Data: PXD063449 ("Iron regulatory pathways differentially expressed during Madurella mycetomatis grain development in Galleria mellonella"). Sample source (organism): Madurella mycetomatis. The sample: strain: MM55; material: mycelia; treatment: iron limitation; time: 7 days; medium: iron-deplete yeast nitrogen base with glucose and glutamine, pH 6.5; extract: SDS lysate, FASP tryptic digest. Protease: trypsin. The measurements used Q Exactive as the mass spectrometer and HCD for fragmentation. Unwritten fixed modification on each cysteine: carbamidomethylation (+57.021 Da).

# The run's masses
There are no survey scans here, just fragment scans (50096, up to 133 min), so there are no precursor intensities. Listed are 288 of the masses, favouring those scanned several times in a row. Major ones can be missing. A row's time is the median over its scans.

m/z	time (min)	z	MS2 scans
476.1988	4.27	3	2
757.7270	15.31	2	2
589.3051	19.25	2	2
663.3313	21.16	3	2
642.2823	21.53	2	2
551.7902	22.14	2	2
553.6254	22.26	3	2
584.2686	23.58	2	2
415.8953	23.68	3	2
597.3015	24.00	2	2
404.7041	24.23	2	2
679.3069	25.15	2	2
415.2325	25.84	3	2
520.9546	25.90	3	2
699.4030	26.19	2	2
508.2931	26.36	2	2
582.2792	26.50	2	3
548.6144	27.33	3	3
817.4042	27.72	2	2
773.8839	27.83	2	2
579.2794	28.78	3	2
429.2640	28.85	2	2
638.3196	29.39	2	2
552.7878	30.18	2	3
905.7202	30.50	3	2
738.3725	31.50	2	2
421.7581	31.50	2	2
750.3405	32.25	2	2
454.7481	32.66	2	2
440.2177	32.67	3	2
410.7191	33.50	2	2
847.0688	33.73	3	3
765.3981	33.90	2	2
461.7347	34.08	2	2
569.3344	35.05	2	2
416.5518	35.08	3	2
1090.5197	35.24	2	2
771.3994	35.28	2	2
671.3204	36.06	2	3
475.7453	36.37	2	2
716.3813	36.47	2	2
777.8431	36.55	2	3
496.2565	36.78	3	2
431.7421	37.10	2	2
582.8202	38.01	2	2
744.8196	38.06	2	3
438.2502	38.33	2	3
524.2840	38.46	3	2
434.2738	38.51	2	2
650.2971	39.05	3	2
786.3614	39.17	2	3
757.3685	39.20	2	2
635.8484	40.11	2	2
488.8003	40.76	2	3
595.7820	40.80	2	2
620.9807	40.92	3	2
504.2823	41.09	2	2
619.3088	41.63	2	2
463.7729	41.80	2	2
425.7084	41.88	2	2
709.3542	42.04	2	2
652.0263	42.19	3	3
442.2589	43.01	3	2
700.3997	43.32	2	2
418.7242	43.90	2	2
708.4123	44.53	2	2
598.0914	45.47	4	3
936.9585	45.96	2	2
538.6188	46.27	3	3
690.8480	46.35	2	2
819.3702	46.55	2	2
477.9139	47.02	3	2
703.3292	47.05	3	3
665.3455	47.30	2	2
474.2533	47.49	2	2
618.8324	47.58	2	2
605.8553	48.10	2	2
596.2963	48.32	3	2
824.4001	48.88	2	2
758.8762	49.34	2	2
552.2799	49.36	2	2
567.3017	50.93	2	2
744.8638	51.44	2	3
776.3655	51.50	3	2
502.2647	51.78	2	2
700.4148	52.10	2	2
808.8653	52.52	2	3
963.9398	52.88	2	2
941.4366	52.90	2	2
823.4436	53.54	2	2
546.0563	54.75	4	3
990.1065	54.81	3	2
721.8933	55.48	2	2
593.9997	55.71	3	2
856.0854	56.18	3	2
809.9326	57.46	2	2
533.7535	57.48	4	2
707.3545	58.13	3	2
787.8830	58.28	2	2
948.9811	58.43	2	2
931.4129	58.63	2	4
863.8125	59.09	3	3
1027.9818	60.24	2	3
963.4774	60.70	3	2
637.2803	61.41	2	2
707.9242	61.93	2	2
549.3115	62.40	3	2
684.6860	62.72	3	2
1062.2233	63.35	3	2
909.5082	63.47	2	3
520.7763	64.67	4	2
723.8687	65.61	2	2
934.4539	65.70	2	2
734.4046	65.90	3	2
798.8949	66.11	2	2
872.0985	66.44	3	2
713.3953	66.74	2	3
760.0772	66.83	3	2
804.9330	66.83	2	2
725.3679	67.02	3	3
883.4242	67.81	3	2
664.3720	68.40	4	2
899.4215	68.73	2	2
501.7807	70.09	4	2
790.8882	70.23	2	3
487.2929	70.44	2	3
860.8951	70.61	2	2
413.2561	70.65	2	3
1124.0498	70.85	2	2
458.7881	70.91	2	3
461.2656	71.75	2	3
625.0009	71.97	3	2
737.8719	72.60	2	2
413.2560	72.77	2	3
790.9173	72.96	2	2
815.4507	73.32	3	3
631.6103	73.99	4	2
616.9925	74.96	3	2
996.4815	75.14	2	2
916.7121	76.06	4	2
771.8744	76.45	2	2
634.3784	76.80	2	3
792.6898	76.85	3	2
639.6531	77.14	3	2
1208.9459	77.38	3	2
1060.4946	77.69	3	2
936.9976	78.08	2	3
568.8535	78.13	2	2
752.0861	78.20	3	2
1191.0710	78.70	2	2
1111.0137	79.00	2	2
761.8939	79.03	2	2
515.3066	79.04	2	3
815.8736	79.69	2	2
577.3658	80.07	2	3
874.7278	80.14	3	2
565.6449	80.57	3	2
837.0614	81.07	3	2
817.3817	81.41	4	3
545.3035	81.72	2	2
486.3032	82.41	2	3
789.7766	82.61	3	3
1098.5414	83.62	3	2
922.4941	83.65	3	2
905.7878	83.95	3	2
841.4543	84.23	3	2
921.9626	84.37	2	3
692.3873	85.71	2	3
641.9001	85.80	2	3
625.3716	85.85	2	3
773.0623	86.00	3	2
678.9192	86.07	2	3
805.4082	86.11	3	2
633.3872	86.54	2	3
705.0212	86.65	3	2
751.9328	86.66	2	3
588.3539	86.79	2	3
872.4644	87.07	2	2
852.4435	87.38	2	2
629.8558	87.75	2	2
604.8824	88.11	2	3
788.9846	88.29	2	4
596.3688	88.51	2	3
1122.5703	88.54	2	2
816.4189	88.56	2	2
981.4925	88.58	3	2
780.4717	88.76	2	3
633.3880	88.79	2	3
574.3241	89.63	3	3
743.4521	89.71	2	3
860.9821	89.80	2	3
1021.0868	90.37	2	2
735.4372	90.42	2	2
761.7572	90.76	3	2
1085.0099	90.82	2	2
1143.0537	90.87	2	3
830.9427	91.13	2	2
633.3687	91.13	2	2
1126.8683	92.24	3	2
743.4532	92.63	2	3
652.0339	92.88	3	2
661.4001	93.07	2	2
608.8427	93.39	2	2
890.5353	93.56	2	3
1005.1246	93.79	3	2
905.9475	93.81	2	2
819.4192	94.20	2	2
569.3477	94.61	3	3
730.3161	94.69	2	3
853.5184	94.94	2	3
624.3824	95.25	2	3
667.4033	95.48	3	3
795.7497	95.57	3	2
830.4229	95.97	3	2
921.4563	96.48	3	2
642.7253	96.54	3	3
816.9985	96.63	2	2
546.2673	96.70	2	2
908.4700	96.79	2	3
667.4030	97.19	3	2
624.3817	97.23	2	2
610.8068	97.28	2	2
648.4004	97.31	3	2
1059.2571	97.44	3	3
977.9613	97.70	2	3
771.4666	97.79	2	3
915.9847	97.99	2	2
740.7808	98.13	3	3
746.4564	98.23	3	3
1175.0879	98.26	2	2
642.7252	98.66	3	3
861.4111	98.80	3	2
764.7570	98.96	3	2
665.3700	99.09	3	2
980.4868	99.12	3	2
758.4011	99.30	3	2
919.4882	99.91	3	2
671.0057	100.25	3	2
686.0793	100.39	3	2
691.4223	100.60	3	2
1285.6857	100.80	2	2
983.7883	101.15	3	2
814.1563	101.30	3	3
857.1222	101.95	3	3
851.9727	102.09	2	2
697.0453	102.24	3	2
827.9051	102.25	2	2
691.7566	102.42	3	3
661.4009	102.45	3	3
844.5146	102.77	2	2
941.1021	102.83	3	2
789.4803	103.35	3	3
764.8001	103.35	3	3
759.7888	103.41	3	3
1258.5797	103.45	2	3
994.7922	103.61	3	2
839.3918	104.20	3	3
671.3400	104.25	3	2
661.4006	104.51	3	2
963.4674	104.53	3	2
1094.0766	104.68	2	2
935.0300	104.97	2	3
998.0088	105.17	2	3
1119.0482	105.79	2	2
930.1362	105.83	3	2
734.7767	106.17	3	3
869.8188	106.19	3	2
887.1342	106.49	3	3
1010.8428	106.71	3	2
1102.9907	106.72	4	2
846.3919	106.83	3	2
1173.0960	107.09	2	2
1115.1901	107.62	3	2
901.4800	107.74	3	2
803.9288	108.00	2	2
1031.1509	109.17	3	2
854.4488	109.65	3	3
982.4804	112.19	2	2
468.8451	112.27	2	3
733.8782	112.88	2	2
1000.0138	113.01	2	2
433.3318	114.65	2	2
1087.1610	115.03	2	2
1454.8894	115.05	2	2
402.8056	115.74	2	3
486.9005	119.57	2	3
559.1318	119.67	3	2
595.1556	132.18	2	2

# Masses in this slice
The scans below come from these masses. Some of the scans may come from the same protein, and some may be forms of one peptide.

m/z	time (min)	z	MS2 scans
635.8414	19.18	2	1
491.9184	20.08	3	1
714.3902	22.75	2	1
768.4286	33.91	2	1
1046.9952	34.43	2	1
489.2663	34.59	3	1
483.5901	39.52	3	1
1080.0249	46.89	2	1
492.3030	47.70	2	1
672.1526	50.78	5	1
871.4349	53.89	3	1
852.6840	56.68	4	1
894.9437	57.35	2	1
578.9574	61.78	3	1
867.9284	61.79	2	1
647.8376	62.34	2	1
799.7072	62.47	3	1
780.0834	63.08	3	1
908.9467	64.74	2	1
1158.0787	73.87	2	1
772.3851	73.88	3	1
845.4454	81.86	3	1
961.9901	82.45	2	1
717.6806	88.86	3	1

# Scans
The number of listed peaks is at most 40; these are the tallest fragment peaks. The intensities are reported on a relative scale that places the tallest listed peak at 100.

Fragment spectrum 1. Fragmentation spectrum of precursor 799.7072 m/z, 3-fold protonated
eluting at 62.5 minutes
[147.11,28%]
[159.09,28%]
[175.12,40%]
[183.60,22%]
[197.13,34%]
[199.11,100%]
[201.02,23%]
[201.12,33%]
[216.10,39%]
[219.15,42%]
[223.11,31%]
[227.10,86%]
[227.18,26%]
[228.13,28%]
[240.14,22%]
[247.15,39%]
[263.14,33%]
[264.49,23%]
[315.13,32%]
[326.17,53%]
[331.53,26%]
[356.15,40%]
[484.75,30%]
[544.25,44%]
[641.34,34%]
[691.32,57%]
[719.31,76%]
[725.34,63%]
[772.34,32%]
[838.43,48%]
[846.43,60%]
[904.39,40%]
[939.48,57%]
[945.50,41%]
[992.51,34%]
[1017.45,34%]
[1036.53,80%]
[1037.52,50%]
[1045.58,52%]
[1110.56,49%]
Match: YVDGHFVESYYPTIENTFSK as its M+1 isotope
ID confidence: 0.90
Could also be: none
From: GTP-binding protein rhb1 (MMYC01_200712, A0A175WE29)
Fragment annotation: {"147.11": "y1+", "263.14": "b2+", "691.32": "a6+", "719.31": "b6+", "725.34": "y6+", "838.43": "y7+", "939.48": "y8+", "1036.53": "y9+"}

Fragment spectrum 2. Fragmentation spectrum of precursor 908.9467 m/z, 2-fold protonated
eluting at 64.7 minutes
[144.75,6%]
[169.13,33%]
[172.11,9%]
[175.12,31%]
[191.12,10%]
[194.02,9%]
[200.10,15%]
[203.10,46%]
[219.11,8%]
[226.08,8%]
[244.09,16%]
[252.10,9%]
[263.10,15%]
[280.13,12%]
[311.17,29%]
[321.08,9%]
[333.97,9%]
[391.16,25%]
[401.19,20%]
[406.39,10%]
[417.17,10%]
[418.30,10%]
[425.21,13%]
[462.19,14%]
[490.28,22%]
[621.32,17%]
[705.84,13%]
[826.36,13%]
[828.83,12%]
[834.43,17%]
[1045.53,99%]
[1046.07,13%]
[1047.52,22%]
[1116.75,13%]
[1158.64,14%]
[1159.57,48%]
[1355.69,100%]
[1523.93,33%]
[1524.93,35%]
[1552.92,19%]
Match: FDQAPVNPNNVMMALR
ID confidence: 0.99
Could also be: none
From: Ubiquitin homeostasis protein lub1 (MMYC01_204511, A0A175W6J4)
Fragment annotation: {"172.11": "internal QA-CO", "175.12": "y1+", "200.10": "internal QA", "244.09": "internal DQ", "263.10": "b2+", "311.17": "internal PVN", "391.16": "b3+", "425.21": "internal VNPN", "462.19": "b4+", "490.28": "y4+", "621.32": "y5+", "834.43": "y7+", "1045.53": "y9+", "1159.57": "y10+", "1355.69": "y12+"}

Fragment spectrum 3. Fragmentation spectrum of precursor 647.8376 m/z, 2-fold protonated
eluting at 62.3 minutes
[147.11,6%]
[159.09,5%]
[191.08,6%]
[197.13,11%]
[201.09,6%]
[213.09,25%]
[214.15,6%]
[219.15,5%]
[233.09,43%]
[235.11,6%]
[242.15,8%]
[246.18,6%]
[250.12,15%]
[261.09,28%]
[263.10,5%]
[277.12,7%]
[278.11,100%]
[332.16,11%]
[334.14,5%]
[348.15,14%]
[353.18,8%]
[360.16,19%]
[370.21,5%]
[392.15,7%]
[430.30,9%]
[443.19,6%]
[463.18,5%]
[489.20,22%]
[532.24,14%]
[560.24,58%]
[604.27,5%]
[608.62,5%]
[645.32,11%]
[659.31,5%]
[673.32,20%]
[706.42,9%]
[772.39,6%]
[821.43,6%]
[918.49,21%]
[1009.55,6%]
Match: YNVPDFEAIVK
ID confidence: 0.99
Could also be: none
From: O-acetylhomoserine aminocarboxypropyltransferase (MMYC01_201419, A0A175WE62)
Fragment annotation: {"147.11": "y1+", "246.18": "y2+", "250.12": "a2+", "261.09": "b2-NH3+", "278.11": "b2+", "348.15": "internal FEA", "360.16": "b3-NH3+", "392.15": "internal DFE", "430.30": "y4+", "463.18": "internal DFEA", "489.20": "internal PDFE", "560.24": "internal PDFEA", "673.32": "internal PDFEAI", "706.42": "y6+", "821.43": "y7+", "918.49": "y8+"}

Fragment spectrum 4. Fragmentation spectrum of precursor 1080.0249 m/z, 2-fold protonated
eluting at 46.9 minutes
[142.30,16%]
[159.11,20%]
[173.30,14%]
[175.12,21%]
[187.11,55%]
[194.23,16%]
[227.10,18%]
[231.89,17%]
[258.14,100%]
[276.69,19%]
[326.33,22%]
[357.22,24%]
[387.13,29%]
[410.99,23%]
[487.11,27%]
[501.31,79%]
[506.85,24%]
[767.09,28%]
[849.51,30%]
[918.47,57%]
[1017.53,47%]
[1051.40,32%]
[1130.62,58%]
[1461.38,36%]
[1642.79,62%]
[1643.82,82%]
Match: SVAVCPENGDIVSGASDNVIR
ID confidence: 0.90
Could also be: none
From: Ubiquitin homeostasis protein lub1 (MMYC01_204511, A0A175W6J4)
Fragment annotation: {"159.11": "a2+", "175.12": "y1+", "187.11": "b2+", "227.10": "internal PE", "258.14": "b3+", "357.22": "b4+", "501.31": "y4+", "918.47": "y9+", "1017.53": "y10+", "1130.62": "y11+", "1642.79": "y16+"}

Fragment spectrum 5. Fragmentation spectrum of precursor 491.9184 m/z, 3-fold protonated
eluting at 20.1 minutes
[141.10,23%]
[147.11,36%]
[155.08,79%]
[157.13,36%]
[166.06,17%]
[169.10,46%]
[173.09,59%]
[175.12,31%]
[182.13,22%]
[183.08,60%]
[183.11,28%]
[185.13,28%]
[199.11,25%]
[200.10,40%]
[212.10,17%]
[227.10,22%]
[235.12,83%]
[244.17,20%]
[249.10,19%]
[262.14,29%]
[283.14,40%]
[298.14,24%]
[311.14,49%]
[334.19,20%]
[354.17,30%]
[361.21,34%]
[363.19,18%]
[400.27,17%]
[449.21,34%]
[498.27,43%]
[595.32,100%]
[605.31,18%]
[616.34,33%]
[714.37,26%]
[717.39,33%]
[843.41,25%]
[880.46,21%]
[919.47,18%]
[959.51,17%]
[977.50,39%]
Match: QVTPEEGKELSEK
ID confidence: 0.50
Could also be: none
From: GTP-binding protein rhb1 (MMYC01_200712, A0A175WE29), if the peptide is right
Fragment annotation: {"147.11": "y1+", "173.09": "y3-H2O++", "363.19": "y3+", "605.31": "y5+", "919.47": "y8+"}

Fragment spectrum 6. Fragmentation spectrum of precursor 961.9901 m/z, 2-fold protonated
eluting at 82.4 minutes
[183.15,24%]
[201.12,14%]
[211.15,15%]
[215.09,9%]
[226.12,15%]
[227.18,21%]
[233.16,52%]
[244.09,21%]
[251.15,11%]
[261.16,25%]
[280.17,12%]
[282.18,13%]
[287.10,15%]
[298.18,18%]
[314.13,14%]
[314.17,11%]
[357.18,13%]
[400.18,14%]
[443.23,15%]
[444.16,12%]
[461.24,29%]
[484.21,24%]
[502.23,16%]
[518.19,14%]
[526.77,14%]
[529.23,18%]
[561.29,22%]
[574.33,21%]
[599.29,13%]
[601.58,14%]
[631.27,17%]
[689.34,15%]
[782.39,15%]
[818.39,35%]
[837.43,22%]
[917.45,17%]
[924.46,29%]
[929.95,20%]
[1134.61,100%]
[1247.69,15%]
Match: FLGDNELPISYIDEVAK
ID confidence: 0.90
Could also be: none
From: Ubiquitin homeostasis protein lub1 (MMYC01_204511, A0A175W6J4)
Fragment annotation: {"201.12": "y2-NH3+", "233.16": "a2+", "261.16": "b2+", "280.17": "internal PIS-H2O", "287.10": "internal GDN", "298.18": "internal PIS", "357.18": "internal NEL", "400.18": "internal LGDN", "461.24": "internal PISY", "561.29": "y5+", "574.33": "internal PISYI", "837.43": "y7+", "924.46": "y8+", "1134.61": "y10+", "1247.69": "y11+"}

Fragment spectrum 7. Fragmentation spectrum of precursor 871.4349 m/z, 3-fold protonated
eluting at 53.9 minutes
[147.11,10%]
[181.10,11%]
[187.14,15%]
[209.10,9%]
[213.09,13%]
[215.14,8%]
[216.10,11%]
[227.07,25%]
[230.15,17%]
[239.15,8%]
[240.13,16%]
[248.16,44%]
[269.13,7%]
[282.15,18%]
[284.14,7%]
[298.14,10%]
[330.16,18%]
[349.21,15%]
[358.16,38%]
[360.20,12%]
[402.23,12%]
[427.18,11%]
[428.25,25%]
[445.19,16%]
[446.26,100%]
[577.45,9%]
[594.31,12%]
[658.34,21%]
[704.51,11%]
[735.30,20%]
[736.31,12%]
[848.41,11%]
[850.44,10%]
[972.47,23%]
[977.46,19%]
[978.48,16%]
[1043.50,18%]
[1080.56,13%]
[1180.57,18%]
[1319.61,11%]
Match: [Acetyl]-SDLSQKFETLQLHAGQEPDPTTK
ID confidence: 0.99
Could also be: none
From: O-acetylhomoserine aminocarboxypropyltransferase (MMYC01_201419, A0A175WE62)
Fragment annotation: {"147.11": "y1+", "187.14": "internal TL-CO", "209.10": "internal HA", "213.09": "internal PD", "215.14": "internal TL", "216.10": "internal SQ", "227.07": "b2-H2O+", "230.15": "y2-H2O+", "248.16": "y2+", "330.16": "a3+", "349.21": "y3+", "358.16": "b3+", "427.18": "b4-H2O+", "428.25": "y4-H2O+", "445.19": "b4+", "446.26": "y4+", "658.34": "y6+", "848.41": "b7+", "972.47": "y9+", "977.46": "b8+", "1043.50": "y10+", "1180.57": "y11+"}

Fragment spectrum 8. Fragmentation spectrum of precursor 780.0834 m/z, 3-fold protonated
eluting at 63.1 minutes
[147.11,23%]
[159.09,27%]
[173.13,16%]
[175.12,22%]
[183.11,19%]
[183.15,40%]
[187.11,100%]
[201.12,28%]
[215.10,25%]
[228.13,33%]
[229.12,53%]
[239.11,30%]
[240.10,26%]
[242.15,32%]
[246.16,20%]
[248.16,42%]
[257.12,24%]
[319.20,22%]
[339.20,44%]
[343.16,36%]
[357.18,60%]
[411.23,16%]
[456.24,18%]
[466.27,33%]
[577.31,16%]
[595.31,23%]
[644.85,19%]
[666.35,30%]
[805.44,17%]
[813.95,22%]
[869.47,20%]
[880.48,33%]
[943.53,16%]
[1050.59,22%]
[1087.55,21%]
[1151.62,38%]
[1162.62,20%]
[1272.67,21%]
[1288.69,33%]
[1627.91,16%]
Match: GALDVQQPIQHTGLTLAEFATK
ID confidence: 0.99
Could also be: none
From: Ubiquitin homeostasis protein lub1 (MMYC01_204511, A0A175W6J4)
Fragment annotation: {"147.11": "y1+", "187.11": "internal DV-CO", "201.12": "internal LD-CO", "215.10": "internal DV", "228.13": "internal VQ", "229.12": "internal LD", "239.11": "internal HT", "242.15": "b3+", "248.16": "y2+", "257.12": "internal QQ", "319.20": "y3+", "339.20": "internal QPI", "343.16": "internal DVQ", "357.18": "b4+", "456.24": "b5+", "466.27": "y4+", "577.31": "internal PIQHT", "595.31": "y5+", "644.85": "y12++", "666.35": "y6+", "805.44": "y15-NH3++", "813.95": "y15++", "869.47": "y16-NH3++", "880.48": "y8+", "1050.59": "y10+", "1087.55": "b21-H2O++", "1151.62": "y11+", "1288.69": "y12+"}

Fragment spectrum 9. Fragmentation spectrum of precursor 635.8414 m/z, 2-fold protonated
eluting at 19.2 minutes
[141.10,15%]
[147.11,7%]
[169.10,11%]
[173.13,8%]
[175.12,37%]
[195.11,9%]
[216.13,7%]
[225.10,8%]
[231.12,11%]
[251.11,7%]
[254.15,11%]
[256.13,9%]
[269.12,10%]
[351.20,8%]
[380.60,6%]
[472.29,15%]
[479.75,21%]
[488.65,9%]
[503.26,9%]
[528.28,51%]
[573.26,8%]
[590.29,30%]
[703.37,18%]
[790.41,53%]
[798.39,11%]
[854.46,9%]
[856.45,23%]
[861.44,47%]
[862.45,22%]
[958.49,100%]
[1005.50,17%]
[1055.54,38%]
Match: SKPPASLSEAQR
ID confidence: 0.99
Could also be: none
From: Ubiquitin homeostasis protein lub1 (MMYC01_204511, A0A175W6J4)
Fragment annotation: {"141.10": "internal PA-CO", "169.10": "internal PA", "175.12": "y1+", "195.11": "internal PP", "216.13": "b2+", "256.13": "internal PAS", "479.75": "y9++", "503.26": "y4+", "528.28": "y10++", "573.26": "y5-NH3+", "590.29": "y5+", "703.37": "y6+", "790.41": "y7+", "861.44": "y8+", "958.49": "y9+", "1055.54": "y10+"}

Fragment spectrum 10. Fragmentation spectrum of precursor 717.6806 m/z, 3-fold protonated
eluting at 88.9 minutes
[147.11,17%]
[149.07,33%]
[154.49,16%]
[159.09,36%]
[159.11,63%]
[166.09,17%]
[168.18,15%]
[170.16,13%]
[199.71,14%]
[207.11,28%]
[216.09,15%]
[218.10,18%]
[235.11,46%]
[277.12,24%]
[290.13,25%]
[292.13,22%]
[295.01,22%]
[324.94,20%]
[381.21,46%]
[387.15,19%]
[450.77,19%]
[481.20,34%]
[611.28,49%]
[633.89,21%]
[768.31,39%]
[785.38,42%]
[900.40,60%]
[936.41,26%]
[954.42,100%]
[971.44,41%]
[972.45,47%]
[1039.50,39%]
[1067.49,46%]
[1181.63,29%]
Match: SVGTEHIDDIIADFEQSFK
ID confidence: 0.90
Could also be: none
From: O-acetylhomoserine aminocarboxypropyltransferase (MMYC01_201419, A0A175WE62)
Fragment annotation: {"147.11": "y1+", "159.11": "a2+", "207.11": "internal SF-CO", "235.11": "internal SF", "277.12": "internal FE", "381.21": "y3+", "481.20": "internal HIDD", "611.28": "b6+", "785.38": "y6+", "900.40": "y7+", "936.41": "b9-H2O+", "954.42": "b9+", "971.44": "y8+", "972.45": "y8+ M+1", "1039.50": "a10+", "1067.49": "b10+"}

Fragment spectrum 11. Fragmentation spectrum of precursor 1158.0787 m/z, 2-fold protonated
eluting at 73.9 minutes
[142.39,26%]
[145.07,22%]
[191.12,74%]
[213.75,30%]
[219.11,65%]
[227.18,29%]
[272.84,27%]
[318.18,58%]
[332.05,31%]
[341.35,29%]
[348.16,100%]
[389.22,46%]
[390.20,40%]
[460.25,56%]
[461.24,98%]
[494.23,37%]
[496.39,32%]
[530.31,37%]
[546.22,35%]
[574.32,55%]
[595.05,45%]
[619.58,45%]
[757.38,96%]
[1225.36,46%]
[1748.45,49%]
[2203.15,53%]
Match: AFELLIGQIEDSQNPAEAAGGGK
ID confidence: 0.90
Could also be: none
From: GTP-binding protein rhb1 (MMYC01_200712, A0A175WE29)
Fragment annotation: {"191.12": "a2+", "219.11": "b2+", "227.18": "internal LL", "318.18": "y4+", "348.16": "b3+", "389.22": "y5+", "390.20": "internal FEL", "460.25": "y6+", "461.24": "b4+", "574.32": "b5+", "757.38": "y9+"}

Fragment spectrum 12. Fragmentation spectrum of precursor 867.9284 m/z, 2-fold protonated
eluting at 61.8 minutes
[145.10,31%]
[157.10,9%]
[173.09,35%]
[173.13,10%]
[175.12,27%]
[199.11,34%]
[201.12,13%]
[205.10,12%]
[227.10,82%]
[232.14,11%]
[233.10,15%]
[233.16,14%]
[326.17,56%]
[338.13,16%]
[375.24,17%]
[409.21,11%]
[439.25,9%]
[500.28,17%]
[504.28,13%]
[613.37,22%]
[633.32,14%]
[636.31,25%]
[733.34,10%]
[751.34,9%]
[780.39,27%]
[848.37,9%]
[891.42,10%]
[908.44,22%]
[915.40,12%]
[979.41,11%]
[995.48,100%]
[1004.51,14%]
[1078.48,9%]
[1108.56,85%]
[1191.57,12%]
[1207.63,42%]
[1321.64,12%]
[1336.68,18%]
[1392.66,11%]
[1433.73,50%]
Match: TAEPEVLSQFEETVR
ID confidence: 0.99
Could also be: none
From: Ubiquitin homeostasis protein lub1 (MMYC01_204511, A0A175W6J4)
Fragment annotation: {"145.10": "a2+", "173.09": "b2+", "173.13": "internal LS-CO", "175.12": "y1+", "199.11": "internal EP-CO", "201.12": "internal LS", "227.10": "internal EP", "326.17": "internal PEV", "375.24": "y3+", "439.25": "internal PEVL", "504.28": "y4+", "633.32": "y5+", "780.39": "y6+", "891.42": "y7-NH3+", "908.44": "y7+", "995.48": "y8+", "1108.56": "y9+", "1207.63": "y10+", "1336.68": "y11+", "1433.73": "y12+"}

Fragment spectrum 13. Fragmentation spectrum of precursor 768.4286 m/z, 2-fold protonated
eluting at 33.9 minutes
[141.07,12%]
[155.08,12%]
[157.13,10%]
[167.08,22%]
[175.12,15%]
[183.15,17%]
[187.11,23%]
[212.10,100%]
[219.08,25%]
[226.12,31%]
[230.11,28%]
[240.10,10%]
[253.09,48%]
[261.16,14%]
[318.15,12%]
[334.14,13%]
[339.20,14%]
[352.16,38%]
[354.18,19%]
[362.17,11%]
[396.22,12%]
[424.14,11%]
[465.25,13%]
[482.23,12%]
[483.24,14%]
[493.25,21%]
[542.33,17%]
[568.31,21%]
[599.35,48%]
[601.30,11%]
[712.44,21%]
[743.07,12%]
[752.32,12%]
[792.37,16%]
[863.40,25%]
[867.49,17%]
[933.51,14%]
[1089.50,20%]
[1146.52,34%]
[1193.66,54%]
Match: ASAIPQQQLGPALNK
ID confidence: 0.99
Could also be: none
From: Ubiquitin homeostasis protein lub1 (MMYC01_204511, A0A175W6J4)
Fragment annotation: {"141.07": "b2-H2O+", "212.10": "b3-H2O+", "226.12": "internal GPA", "230.11": "b3+", "261.16": "y2+", "339.20": "internal IPQ", "354.18": "internal PQQ", "396.22": "internal QLGP", "542.33": "y5+", "568.31": "b6+", "599.35": "y6+", "712.44": "y7+", "1193.66": "y11+"}
Likely co-fragmented peptide: FGGEGPEAAEWSGSR/2 at m/z 768.84, with y1+ 175.12, y7+ 792.37, y8+ 863.40, y10+ 1089.50, y11+ 1146.52

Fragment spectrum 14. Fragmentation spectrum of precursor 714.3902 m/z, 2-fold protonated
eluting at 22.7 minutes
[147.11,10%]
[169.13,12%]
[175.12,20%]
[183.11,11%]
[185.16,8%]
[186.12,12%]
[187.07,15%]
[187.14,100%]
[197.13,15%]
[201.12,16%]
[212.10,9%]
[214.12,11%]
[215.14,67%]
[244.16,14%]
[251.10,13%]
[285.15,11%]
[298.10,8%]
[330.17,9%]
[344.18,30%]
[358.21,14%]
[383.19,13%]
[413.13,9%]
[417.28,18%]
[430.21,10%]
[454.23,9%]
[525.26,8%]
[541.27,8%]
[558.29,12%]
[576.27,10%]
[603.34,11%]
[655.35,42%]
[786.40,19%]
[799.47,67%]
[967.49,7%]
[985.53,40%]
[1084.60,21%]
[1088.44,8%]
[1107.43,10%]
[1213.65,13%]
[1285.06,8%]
Match: TLEVGEPVGEAAKK
ID confidence: 0.99
Could also be: none
From: Ubiquitin homeostasis protein lub1 (MMYC01_204511, A0A175W6J4)
Fragment annotation: {"147.11": "y1+", "187.07": "internal GE", "187.14": "a2+", "197.13": "b2-H2O+", "215.14": "b2+", "344.18": "b3+", "383.19": "internal VGEP", "417.28": "y4+", "454.23": "internal PVGEA", "603.34": "y6+", "655.35": "y13-NH3++", "799.47": "y8+", "985.53": "y10+", "1084.60": "y11+", "1213.65": "y12+"}

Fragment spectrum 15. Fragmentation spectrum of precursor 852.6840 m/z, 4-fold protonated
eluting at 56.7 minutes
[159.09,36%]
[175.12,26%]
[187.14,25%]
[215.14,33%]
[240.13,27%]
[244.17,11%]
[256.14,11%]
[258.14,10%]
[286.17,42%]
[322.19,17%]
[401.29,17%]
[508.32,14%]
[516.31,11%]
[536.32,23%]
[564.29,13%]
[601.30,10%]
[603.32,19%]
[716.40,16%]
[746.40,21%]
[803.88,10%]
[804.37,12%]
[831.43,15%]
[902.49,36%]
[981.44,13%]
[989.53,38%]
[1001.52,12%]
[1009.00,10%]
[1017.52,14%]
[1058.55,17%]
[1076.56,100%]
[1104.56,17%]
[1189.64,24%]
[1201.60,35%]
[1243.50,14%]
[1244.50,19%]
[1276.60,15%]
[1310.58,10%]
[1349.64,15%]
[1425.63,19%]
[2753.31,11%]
Match: TLAIHPWTTTHEQLTDDEKISSGVTEDLIR as its M+1 isotope
ID confidence: 0.90
Could also be: none
From: O-acetylhomoserine aminocarboxypropyltransferase (MMYC01_201419, A0A175WE62)
Fragment annotation: {"159.09": "Imm-W", "175.12": "y1+", "187.14": "a2+", "215.14": "b2+", "240.13": "internal EK-H2O", "258.14": "internal EK", "286.17": "b3+", "322.19": "internal AIH", "401.29": "y3+", "508.32": "a5+", "516.31": "y4+", "536.32": "b5+", "746.40": "y6+", "902.49": "y8+", "989.53": "y9+", "1001.52": "y18-NH3++", "1058.55": "y10-H2O+", "1076.56": "y10+", "1189.64": "y11+"}

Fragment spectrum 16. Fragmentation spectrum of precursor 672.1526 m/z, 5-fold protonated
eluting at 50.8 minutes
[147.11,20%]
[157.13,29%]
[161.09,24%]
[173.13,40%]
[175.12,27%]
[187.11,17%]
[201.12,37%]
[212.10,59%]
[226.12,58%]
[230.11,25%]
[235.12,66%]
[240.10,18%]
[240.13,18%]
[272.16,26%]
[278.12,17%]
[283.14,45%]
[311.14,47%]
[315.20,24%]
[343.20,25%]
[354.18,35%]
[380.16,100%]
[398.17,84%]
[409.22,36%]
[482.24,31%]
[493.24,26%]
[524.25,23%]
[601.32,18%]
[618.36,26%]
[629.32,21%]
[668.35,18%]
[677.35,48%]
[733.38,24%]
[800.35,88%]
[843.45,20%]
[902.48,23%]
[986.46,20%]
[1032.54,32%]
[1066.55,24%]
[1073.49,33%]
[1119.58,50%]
Match: ASAIPQQQLGPALNKEQLDPHSWLDTNAGKK as its M+1 isotope
ID confidence: 0.70
Could also be: ASAIPQQQLGPALN[Deamidated]KEQLDPHSWLDTNAGKK (0.10)
Deamidation and a 13C precursor both add about 1 Da.
From: Ubiquitin homeostasis protein lub1 (MMYC01_204511, A0A175W6J4), if the peptide is right
Fragment annotation (best match): {"147.11": "y1+", "212.10": "b3-H2O+", "226.12": "internal GPA", "230.11": "b3+", "272.16": "internal SAI", "315.20": "y3-NH3+", "343.20": "b4+", "354.18": "internal PQQ", "482.24": "internal PQQQ", "618.36": "y6+", "668.35": "precursor-H2O^5", "677.35": "y12++", "733.38": "y7+", "1032.54": "y9+", "1066.55": "y29+++", "1119.58": "y10+"}

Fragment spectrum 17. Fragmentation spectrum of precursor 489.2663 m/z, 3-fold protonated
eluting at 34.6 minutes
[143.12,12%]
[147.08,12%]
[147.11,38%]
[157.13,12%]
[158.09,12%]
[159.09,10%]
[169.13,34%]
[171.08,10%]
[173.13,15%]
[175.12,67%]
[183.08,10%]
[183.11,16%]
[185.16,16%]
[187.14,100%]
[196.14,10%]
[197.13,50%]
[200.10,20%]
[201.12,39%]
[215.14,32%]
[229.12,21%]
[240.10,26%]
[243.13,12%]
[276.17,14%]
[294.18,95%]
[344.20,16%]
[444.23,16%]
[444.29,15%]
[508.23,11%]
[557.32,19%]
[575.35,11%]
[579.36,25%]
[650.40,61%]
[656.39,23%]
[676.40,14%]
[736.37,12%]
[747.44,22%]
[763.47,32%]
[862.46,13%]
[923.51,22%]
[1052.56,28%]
Match: TLAQECLAYLKR
ID confidence: 0.99
Could also be: none
From: Ubiquitin homeostasis protein lub1 (MMYC01_204511, A0A175W6J4)
Fragment annotation: {"158.09": "y1-NH3+", "175.12": "y1+", "187.14": "a2+", "197.13": "b2-H2O+", "200.10": "internal AQ", "215.14": "b2+", "579.36": "y4+", "650.40": "y5+", "763.47": "y6+", "923.51": "y7+", "1052.56": "y8+"}

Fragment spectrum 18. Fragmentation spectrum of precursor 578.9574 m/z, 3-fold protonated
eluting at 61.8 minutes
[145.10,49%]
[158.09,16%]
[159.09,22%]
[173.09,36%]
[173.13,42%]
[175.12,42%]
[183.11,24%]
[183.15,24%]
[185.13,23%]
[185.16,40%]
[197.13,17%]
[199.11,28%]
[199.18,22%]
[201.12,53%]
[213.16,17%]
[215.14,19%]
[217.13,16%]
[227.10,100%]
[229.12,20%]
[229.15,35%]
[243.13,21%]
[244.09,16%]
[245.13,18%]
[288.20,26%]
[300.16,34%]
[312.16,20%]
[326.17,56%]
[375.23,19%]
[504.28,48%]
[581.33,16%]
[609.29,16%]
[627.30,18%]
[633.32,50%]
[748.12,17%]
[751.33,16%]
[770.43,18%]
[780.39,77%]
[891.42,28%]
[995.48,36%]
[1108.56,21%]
Same neutral mass as scan 12, in a different charge state and at about the same time. The peaks in common include scan 12's b2+, y1+, y3+, y4+, y5+, y6+, y8+ and y9+.
Match: TAEPEVLSQFEETVR
ID confidence: 0.99
Could also be: none
From: Ubiquitin homeostasis protein lub1 (MMYC01_204511, A0A175W6J4)
Fragment annotation: {"145.10": "a2+", "158.09": "y1-NH3+", "173.09": "b2+", "175.12": "y1+", "326.17": "internal PEV", "375.23": "y3+", "504.28": "y4+", "609.29": "b6-H2O+", "627.30": "b6+", "633.32": "y5+", "780.39": "y6+", "891.42": "y7-NH3+", "995.48": "y8+", "1108.56": "y9+"}

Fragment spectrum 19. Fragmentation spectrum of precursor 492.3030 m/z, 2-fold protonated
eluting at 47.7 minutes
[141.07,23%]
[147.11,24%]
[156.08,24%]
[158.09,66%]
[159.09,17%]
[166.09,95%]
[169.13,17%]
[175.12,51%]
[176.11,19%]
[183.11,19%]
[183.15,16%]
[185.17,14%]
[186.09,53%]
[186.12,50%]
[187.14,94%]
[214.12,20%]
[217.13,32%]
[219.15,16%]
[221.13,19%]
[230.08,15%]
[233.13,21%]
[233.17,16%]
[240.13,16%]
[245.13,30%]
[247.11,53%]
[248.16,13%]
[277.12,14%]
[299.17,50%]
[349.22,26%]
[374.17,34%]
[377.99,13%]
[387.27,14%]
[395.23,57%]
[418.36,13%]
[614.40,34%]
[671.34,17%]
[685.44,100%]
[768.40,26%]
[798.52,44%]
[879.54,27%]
Match: NAIANLLVR
ID confidence: 0.99
Could also be: none
From: Ubiquitin homeostasis protein lub1 (MMYC01_204511, A0A175W6J4)
Fragment annotation: {"158.09": "a2+", "175.12": "y1+", "186.09": "b2+", "299.17": "b3+", "387.27": "y3+", "614.40": "y5+", "685.44": "y6+", "798.52": "y7+"}

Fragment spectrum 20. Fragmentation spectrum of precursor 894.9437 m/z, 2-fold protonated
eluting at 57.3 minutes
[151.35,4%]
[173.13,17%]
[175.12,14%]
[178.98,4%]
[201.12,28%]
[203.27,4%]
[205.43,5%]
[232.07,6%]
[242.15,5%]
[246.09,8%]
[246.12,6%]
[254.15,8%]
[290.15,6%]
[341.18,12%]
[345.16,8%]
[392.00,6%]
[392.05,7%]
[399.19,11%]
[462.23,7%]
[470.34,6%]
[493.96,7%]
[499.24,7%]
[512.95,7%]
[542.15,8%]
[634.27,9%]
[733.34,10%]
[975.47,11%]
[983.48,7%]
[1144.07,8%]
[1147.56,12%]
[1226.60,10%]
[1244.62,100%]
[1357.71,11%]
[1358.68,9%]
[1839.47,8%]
Match: SLACLPTAEIVSAGEDR
ID confidence: 0.99
Could also be: none
From: Ubiquitin homeostasis protein lub1 (MMYC01_204511, A0A175W6J4)
Fragment annotation: {"173.13": "a2+", "175.12": "y1+", "201.12": "b2+", "232.07": "internal AC", "254.15": "b3-H2O+", "290.15": "y2+", "345.16": "internal LAC", "399.19": "internal PTAE", "634.27": "y6+", "733.34": "y7+", "975.47": "y9+", "1147.56": "y11+", "1226.60": "y12-H2O+", "1244.62": "y12+", "1357.71": "y13+"}

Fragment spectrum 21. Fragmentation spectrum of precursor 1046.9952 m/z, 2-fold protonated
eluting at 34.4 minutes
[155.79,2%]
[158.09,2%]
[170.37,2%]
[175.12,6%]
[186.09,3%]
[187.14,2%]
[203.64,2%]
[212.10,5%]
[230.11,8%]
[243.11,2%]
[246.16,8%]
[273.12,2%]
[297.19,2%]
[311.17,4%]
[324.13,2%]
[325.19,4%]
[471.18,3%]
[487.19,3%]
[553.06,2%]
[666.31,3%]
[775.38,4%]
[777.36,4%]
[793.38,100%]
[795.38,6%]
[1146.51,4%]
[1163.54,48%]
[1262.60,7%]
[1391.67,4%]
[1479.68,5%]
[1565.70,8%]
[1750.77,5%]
Match: GATIGQSSEVPSADPYGTEAR
ID confidence: 0.90
Could also be: none
From: Ubiquitin homeostasis protein lub1 (MMYC01_204511, A0A175W6J4)
Fragment annotation: {"158.09": "y1-NH3+", "175.12": "y1+", "186.09": "internal GQ", "212.10": "b3-H2O+", "230.11": "b3+", "246.16": "y2+", "273.12": "internal GQS", "325.19": "b4-H2O+", "775.38": "y7-H2O+", "793.38": "y7+", "1146.51": "y11-NH3+", "1163.54": "y11+", "1262.60": "y12+", "1565.70": "y15+", "1750.77": "y17+"}

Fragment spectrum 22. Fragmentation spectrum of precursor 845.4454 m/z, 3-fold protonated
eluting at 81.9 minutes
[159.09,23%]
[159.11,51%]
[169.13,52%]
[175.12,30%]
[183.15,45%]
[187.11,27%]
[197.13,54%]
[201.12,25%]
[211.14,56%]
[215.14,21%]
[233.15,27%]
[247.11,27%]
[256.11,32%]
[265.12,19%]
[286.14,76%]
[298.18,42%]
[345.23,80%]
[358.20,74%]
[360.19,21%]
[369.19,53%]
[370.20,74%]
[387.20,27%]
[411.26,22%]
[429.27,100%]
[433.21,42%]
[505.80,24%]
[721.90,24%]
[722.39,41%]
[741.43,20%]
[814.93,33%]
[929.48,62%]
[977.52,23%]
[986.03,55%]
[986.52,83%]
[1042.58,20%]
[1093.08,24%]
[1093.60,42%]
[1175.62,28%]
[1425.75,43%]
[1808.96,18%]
Match: SVYTIITQWPYGDRLPALDAVR
ID confidence: 0.90
Could also be: none
From: Ubiquitin homeostasis protein lub1 (MMYC01_204511, A0A175W6J4)
Fragment annotation: {"159.09": "Imm-W", "159.11": "a2+", "175.12": "y1+", "187.11": "b2+", "286.14": "internal DAV", "345.23": "y3+", "429.27": "internal TIIT", "433.21": "b4-H2O+", "505.80": "y9++", "721.90": "y13++", "741.43": "y7+", "814.93": "y14++", "929.48": "y16++", "977.52": "y17-NH3++", "986.03": "y17++", "1042.58": "y18++", "1093.08": "y19++", "1093.60": "y19++ M+1", "1425.75": "y13-NH3+"}

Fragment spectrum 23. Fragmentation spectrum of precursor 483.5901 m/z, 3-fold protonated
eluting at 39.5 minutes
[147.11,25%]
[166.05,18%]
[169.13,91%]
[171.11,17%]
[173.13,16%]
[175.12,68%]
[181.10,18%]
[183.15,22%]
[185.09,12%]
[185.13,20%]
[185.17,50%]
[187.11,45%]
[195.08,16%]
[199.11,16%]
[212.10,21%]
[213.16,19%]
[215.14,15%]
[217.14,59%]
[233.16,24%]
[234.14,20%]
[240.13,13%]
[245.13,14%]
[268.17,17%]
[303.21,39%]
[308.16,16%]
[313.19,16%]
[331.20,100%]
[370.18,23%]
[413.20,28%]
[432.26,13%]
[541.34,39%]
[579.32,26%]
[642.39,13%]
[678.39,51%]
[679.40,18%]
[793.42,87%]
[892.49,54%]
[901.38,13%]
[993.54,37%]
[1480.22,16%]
Match: IMNPTVDVFEKR
ID confidence: 0.99
Could also be: none
From: O-acetylhomoserine aminocarboxypropyltransferase (MMYC01_201419, A0A175WE62)
Fragment annotation: {"175.12": "y1+", "217.14": "a2+", "245.13": "b2+", "303.21": "y2+", "413.20": "internal PTVD", "432.26": "y3+", "579.32": "y4+", "678.39": "y5+", "793.42": "y6+", "892.49": "y7+", "993.54": "y8+"}

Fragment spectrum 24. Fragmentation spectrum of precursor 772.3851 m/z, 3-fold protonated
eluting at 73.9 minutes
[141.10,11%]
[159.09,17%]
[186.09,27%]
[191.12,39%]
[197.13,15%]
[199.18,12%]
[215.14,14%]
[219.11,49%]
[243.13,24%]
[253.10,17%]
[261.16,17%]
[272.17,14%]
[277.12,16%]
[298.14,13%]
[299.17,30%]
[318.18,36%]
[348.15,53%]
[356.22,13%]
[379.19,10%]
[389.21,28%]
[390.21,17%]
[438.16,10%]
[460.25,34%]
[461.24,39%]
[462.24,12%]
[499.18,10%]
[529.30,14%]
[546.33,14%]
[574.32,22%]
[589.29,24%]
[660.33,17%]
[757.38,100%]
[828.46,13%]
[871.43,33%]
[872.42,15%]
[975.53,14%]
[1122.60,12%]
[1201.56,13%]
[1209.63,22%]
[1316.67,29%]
The same neutral mass as scan 11, at another charge and at about the same time. The peaks in common include scan 11's b2+, b3+, b4+, b5+, y4+, y5+, y6+ and y9+.
Match: AFELLIGQIEDSQNPAEAAGGGK
ID confidence: 0.99
Could also be: none
From: GTP-binding protein rhb1 (MMYC01_200712, A0A175WE29)
Fragment annotation: {"186.09": "internal GQ", "191.12": "a2+", "215.14": "internal EL-CO", "219.11": "b2+", "243.13": "internal EL", "261.16": "y3+", "277.12": "internal FE", "298.14": "internal PAE", "299.17": "internal IGQ", "318.18": "y4+", "348.15": "b3+", "356.22": "internal ELL", "379.19": "y9++", "389.21": "y5+", "460.25": "y6+", "461.24": "b4+", "546.33": "a5+", "574.32": "b5+", "589.29": "y7+", "660.33": "y8+", "757.38": "y9+", "871.43": "y10+", "1201.56": "y13+", "1316.67": "b12+"}
Likely co-fragmented peptide: WM[Oxidation]SFFNSELLPR/2 at m/z 771.87, with y2+ 272.17, y7+ 828.46, y8+ 975.53, y9+ 1122.60, y10+ 1209.63

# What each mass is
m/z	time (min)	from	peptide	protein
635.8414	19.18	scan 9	SKPPASLSEAQR	Ubiquitin homeostasis protein lub1 (A0A175W6J4)
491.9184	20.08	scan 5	QVTPEEGKELSEK (uncertain)	GTP-binding protein rhb1 (A0A175WE29), if the peptide is right
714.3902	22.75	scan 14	TLEVGEPVGEAAKK	Ubiquitin homeostasis protein lub1 (A0A175W6J4)
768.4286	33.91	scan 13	ASAIPQQQLGPALNK	Ubiquitin homeostasis protein lub1 (A0A175W6J4)
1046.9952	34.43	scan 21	GATIGQSSEVPSADPYGTEAR	Ubiquitin homeostasis protein lub1 (A0A175W6J4)
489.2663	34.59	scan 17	TLAQECLAYLKR	Ubiquitin homeostasis protein lub1 (A0A175W6J4)
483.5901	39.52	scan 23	IMNPTVDVFEKR	O-acetylhomoserine aminocarboxypropyltransferase (A0A175WE62)
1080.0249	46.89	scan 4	SVAVCPENGDIVSGASDNVIR	Ubiquitin homeostasis protein lub1 (A0A175W6J4)
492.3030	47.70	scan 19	NAIANLLVR	Ubiquitin homeostasis protein lub1 (A0A175W6J4)
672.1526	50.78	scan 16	ASAIPQQQLGPALNKEQLDPHSWLDTNAGKK as its M+1 isotope (uncertain)	Ubiquitin homeostasis protein lub1 (A0A175W6J4), if the peptide is right
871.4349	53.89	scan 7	[Acetyl]-SDLSQKFETLQLHAGQEPDPTTK	O-acetylhomoserine aminocarboxypropyltransferase (A0A175WE62)
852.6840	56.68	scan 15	TLAIHPWTTTHEQLTDDEKISSGVTEDLIR as its M+1 isotope	O-acetylhomoserine aminocarboxypropyltransferase (A0A175WE62)
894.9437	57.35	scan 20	SLACLPTAEIVSAGEDR	Ubiquitin homeostasis protein lub1 (A0A175W6J4)
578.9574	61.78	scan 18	TAEPEVLSQFEETVR	Ubiquitin homeostasis protein lub1 (A0A175W6J4)
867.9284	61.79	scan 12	TAEPEVLSQFEETVR	Ubiquitin homeostasis protein lub1 (A0A175W6J4)
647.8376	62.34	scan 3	YNVPDFEAIVK	O-acetylhomoserine aminocarboxypropyltransferase (A0A175WE62)
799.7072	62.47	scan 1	YVDGHFVESYYPTIENTFSK as its M+1 isotope	GTP-binding protein rhb1 (A0A175WE29)
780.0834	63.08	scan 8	GALDVQQPIQHTGLTLAEFATK	Ubiquitin homeostasis protein lub1 (A0A175W6J4)
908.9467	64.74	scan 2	FDQAPVNPNNVMMALR	Ubiquitin homeostasis protein lub1 (A0A175W6J4)
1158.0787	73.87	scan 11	AFELLIGQIEDSQNPAEAAGGGK	GTP-binding protein rhb1 (A0A175WE29)
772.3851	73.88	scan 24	AFELLIGQIEDSQNPAEAAGGGK	GTP-binding protein rhb1 (A0A175WE29)
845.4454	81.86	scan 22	SVYTIITQWPYGDRLPALDAVR	Ubiquitin homeostasis protein lub1 (A0A175W6J4)
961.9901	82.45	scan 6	FLGDNELPISYIDEVAK	Ubiquitin homeostasis protein lub1 (A0A175W6J4)
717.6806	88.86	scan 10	SVGTEHIDDIIADFEQSFK	O-acetylhomoserine aminocarboxypropyltransferase (A0A175WE62)

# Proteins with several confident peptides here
- Scans 1, 11 and 24: 2 peptides of GTP-binding protein rhb1 (MMYC01_200712, A0A175WE29). These scans cover residues 28-47 and 162-184 of its 188 residues. Scan 5 may belong here too.
- Scans 2, 4, 6, 8, 9, 12, 13, 14, 17, 18, 19, 20, 21 and 22: 13 peptides of Ubiquitin homeostasis protein lub1 (MMYC01_204511, A0A175W6J4). These scans cover residues 252-268, 291-311, 320-349, 447-463, 471-491, 564-597, 623-660, 680-688, 776-789 and 797-808 of its 808 residues. Scan 16 may belong here too.
- Scans 3, 7, 10, 15 and 23: 5 peptides of O-acetylhomoserine aminocarboxypropyltransferase (MMYC01_201419, A0A175WE62). These scans cover residues 2-24, 60-71, 162-172, 378-407 and 409-427 of its 453 residues.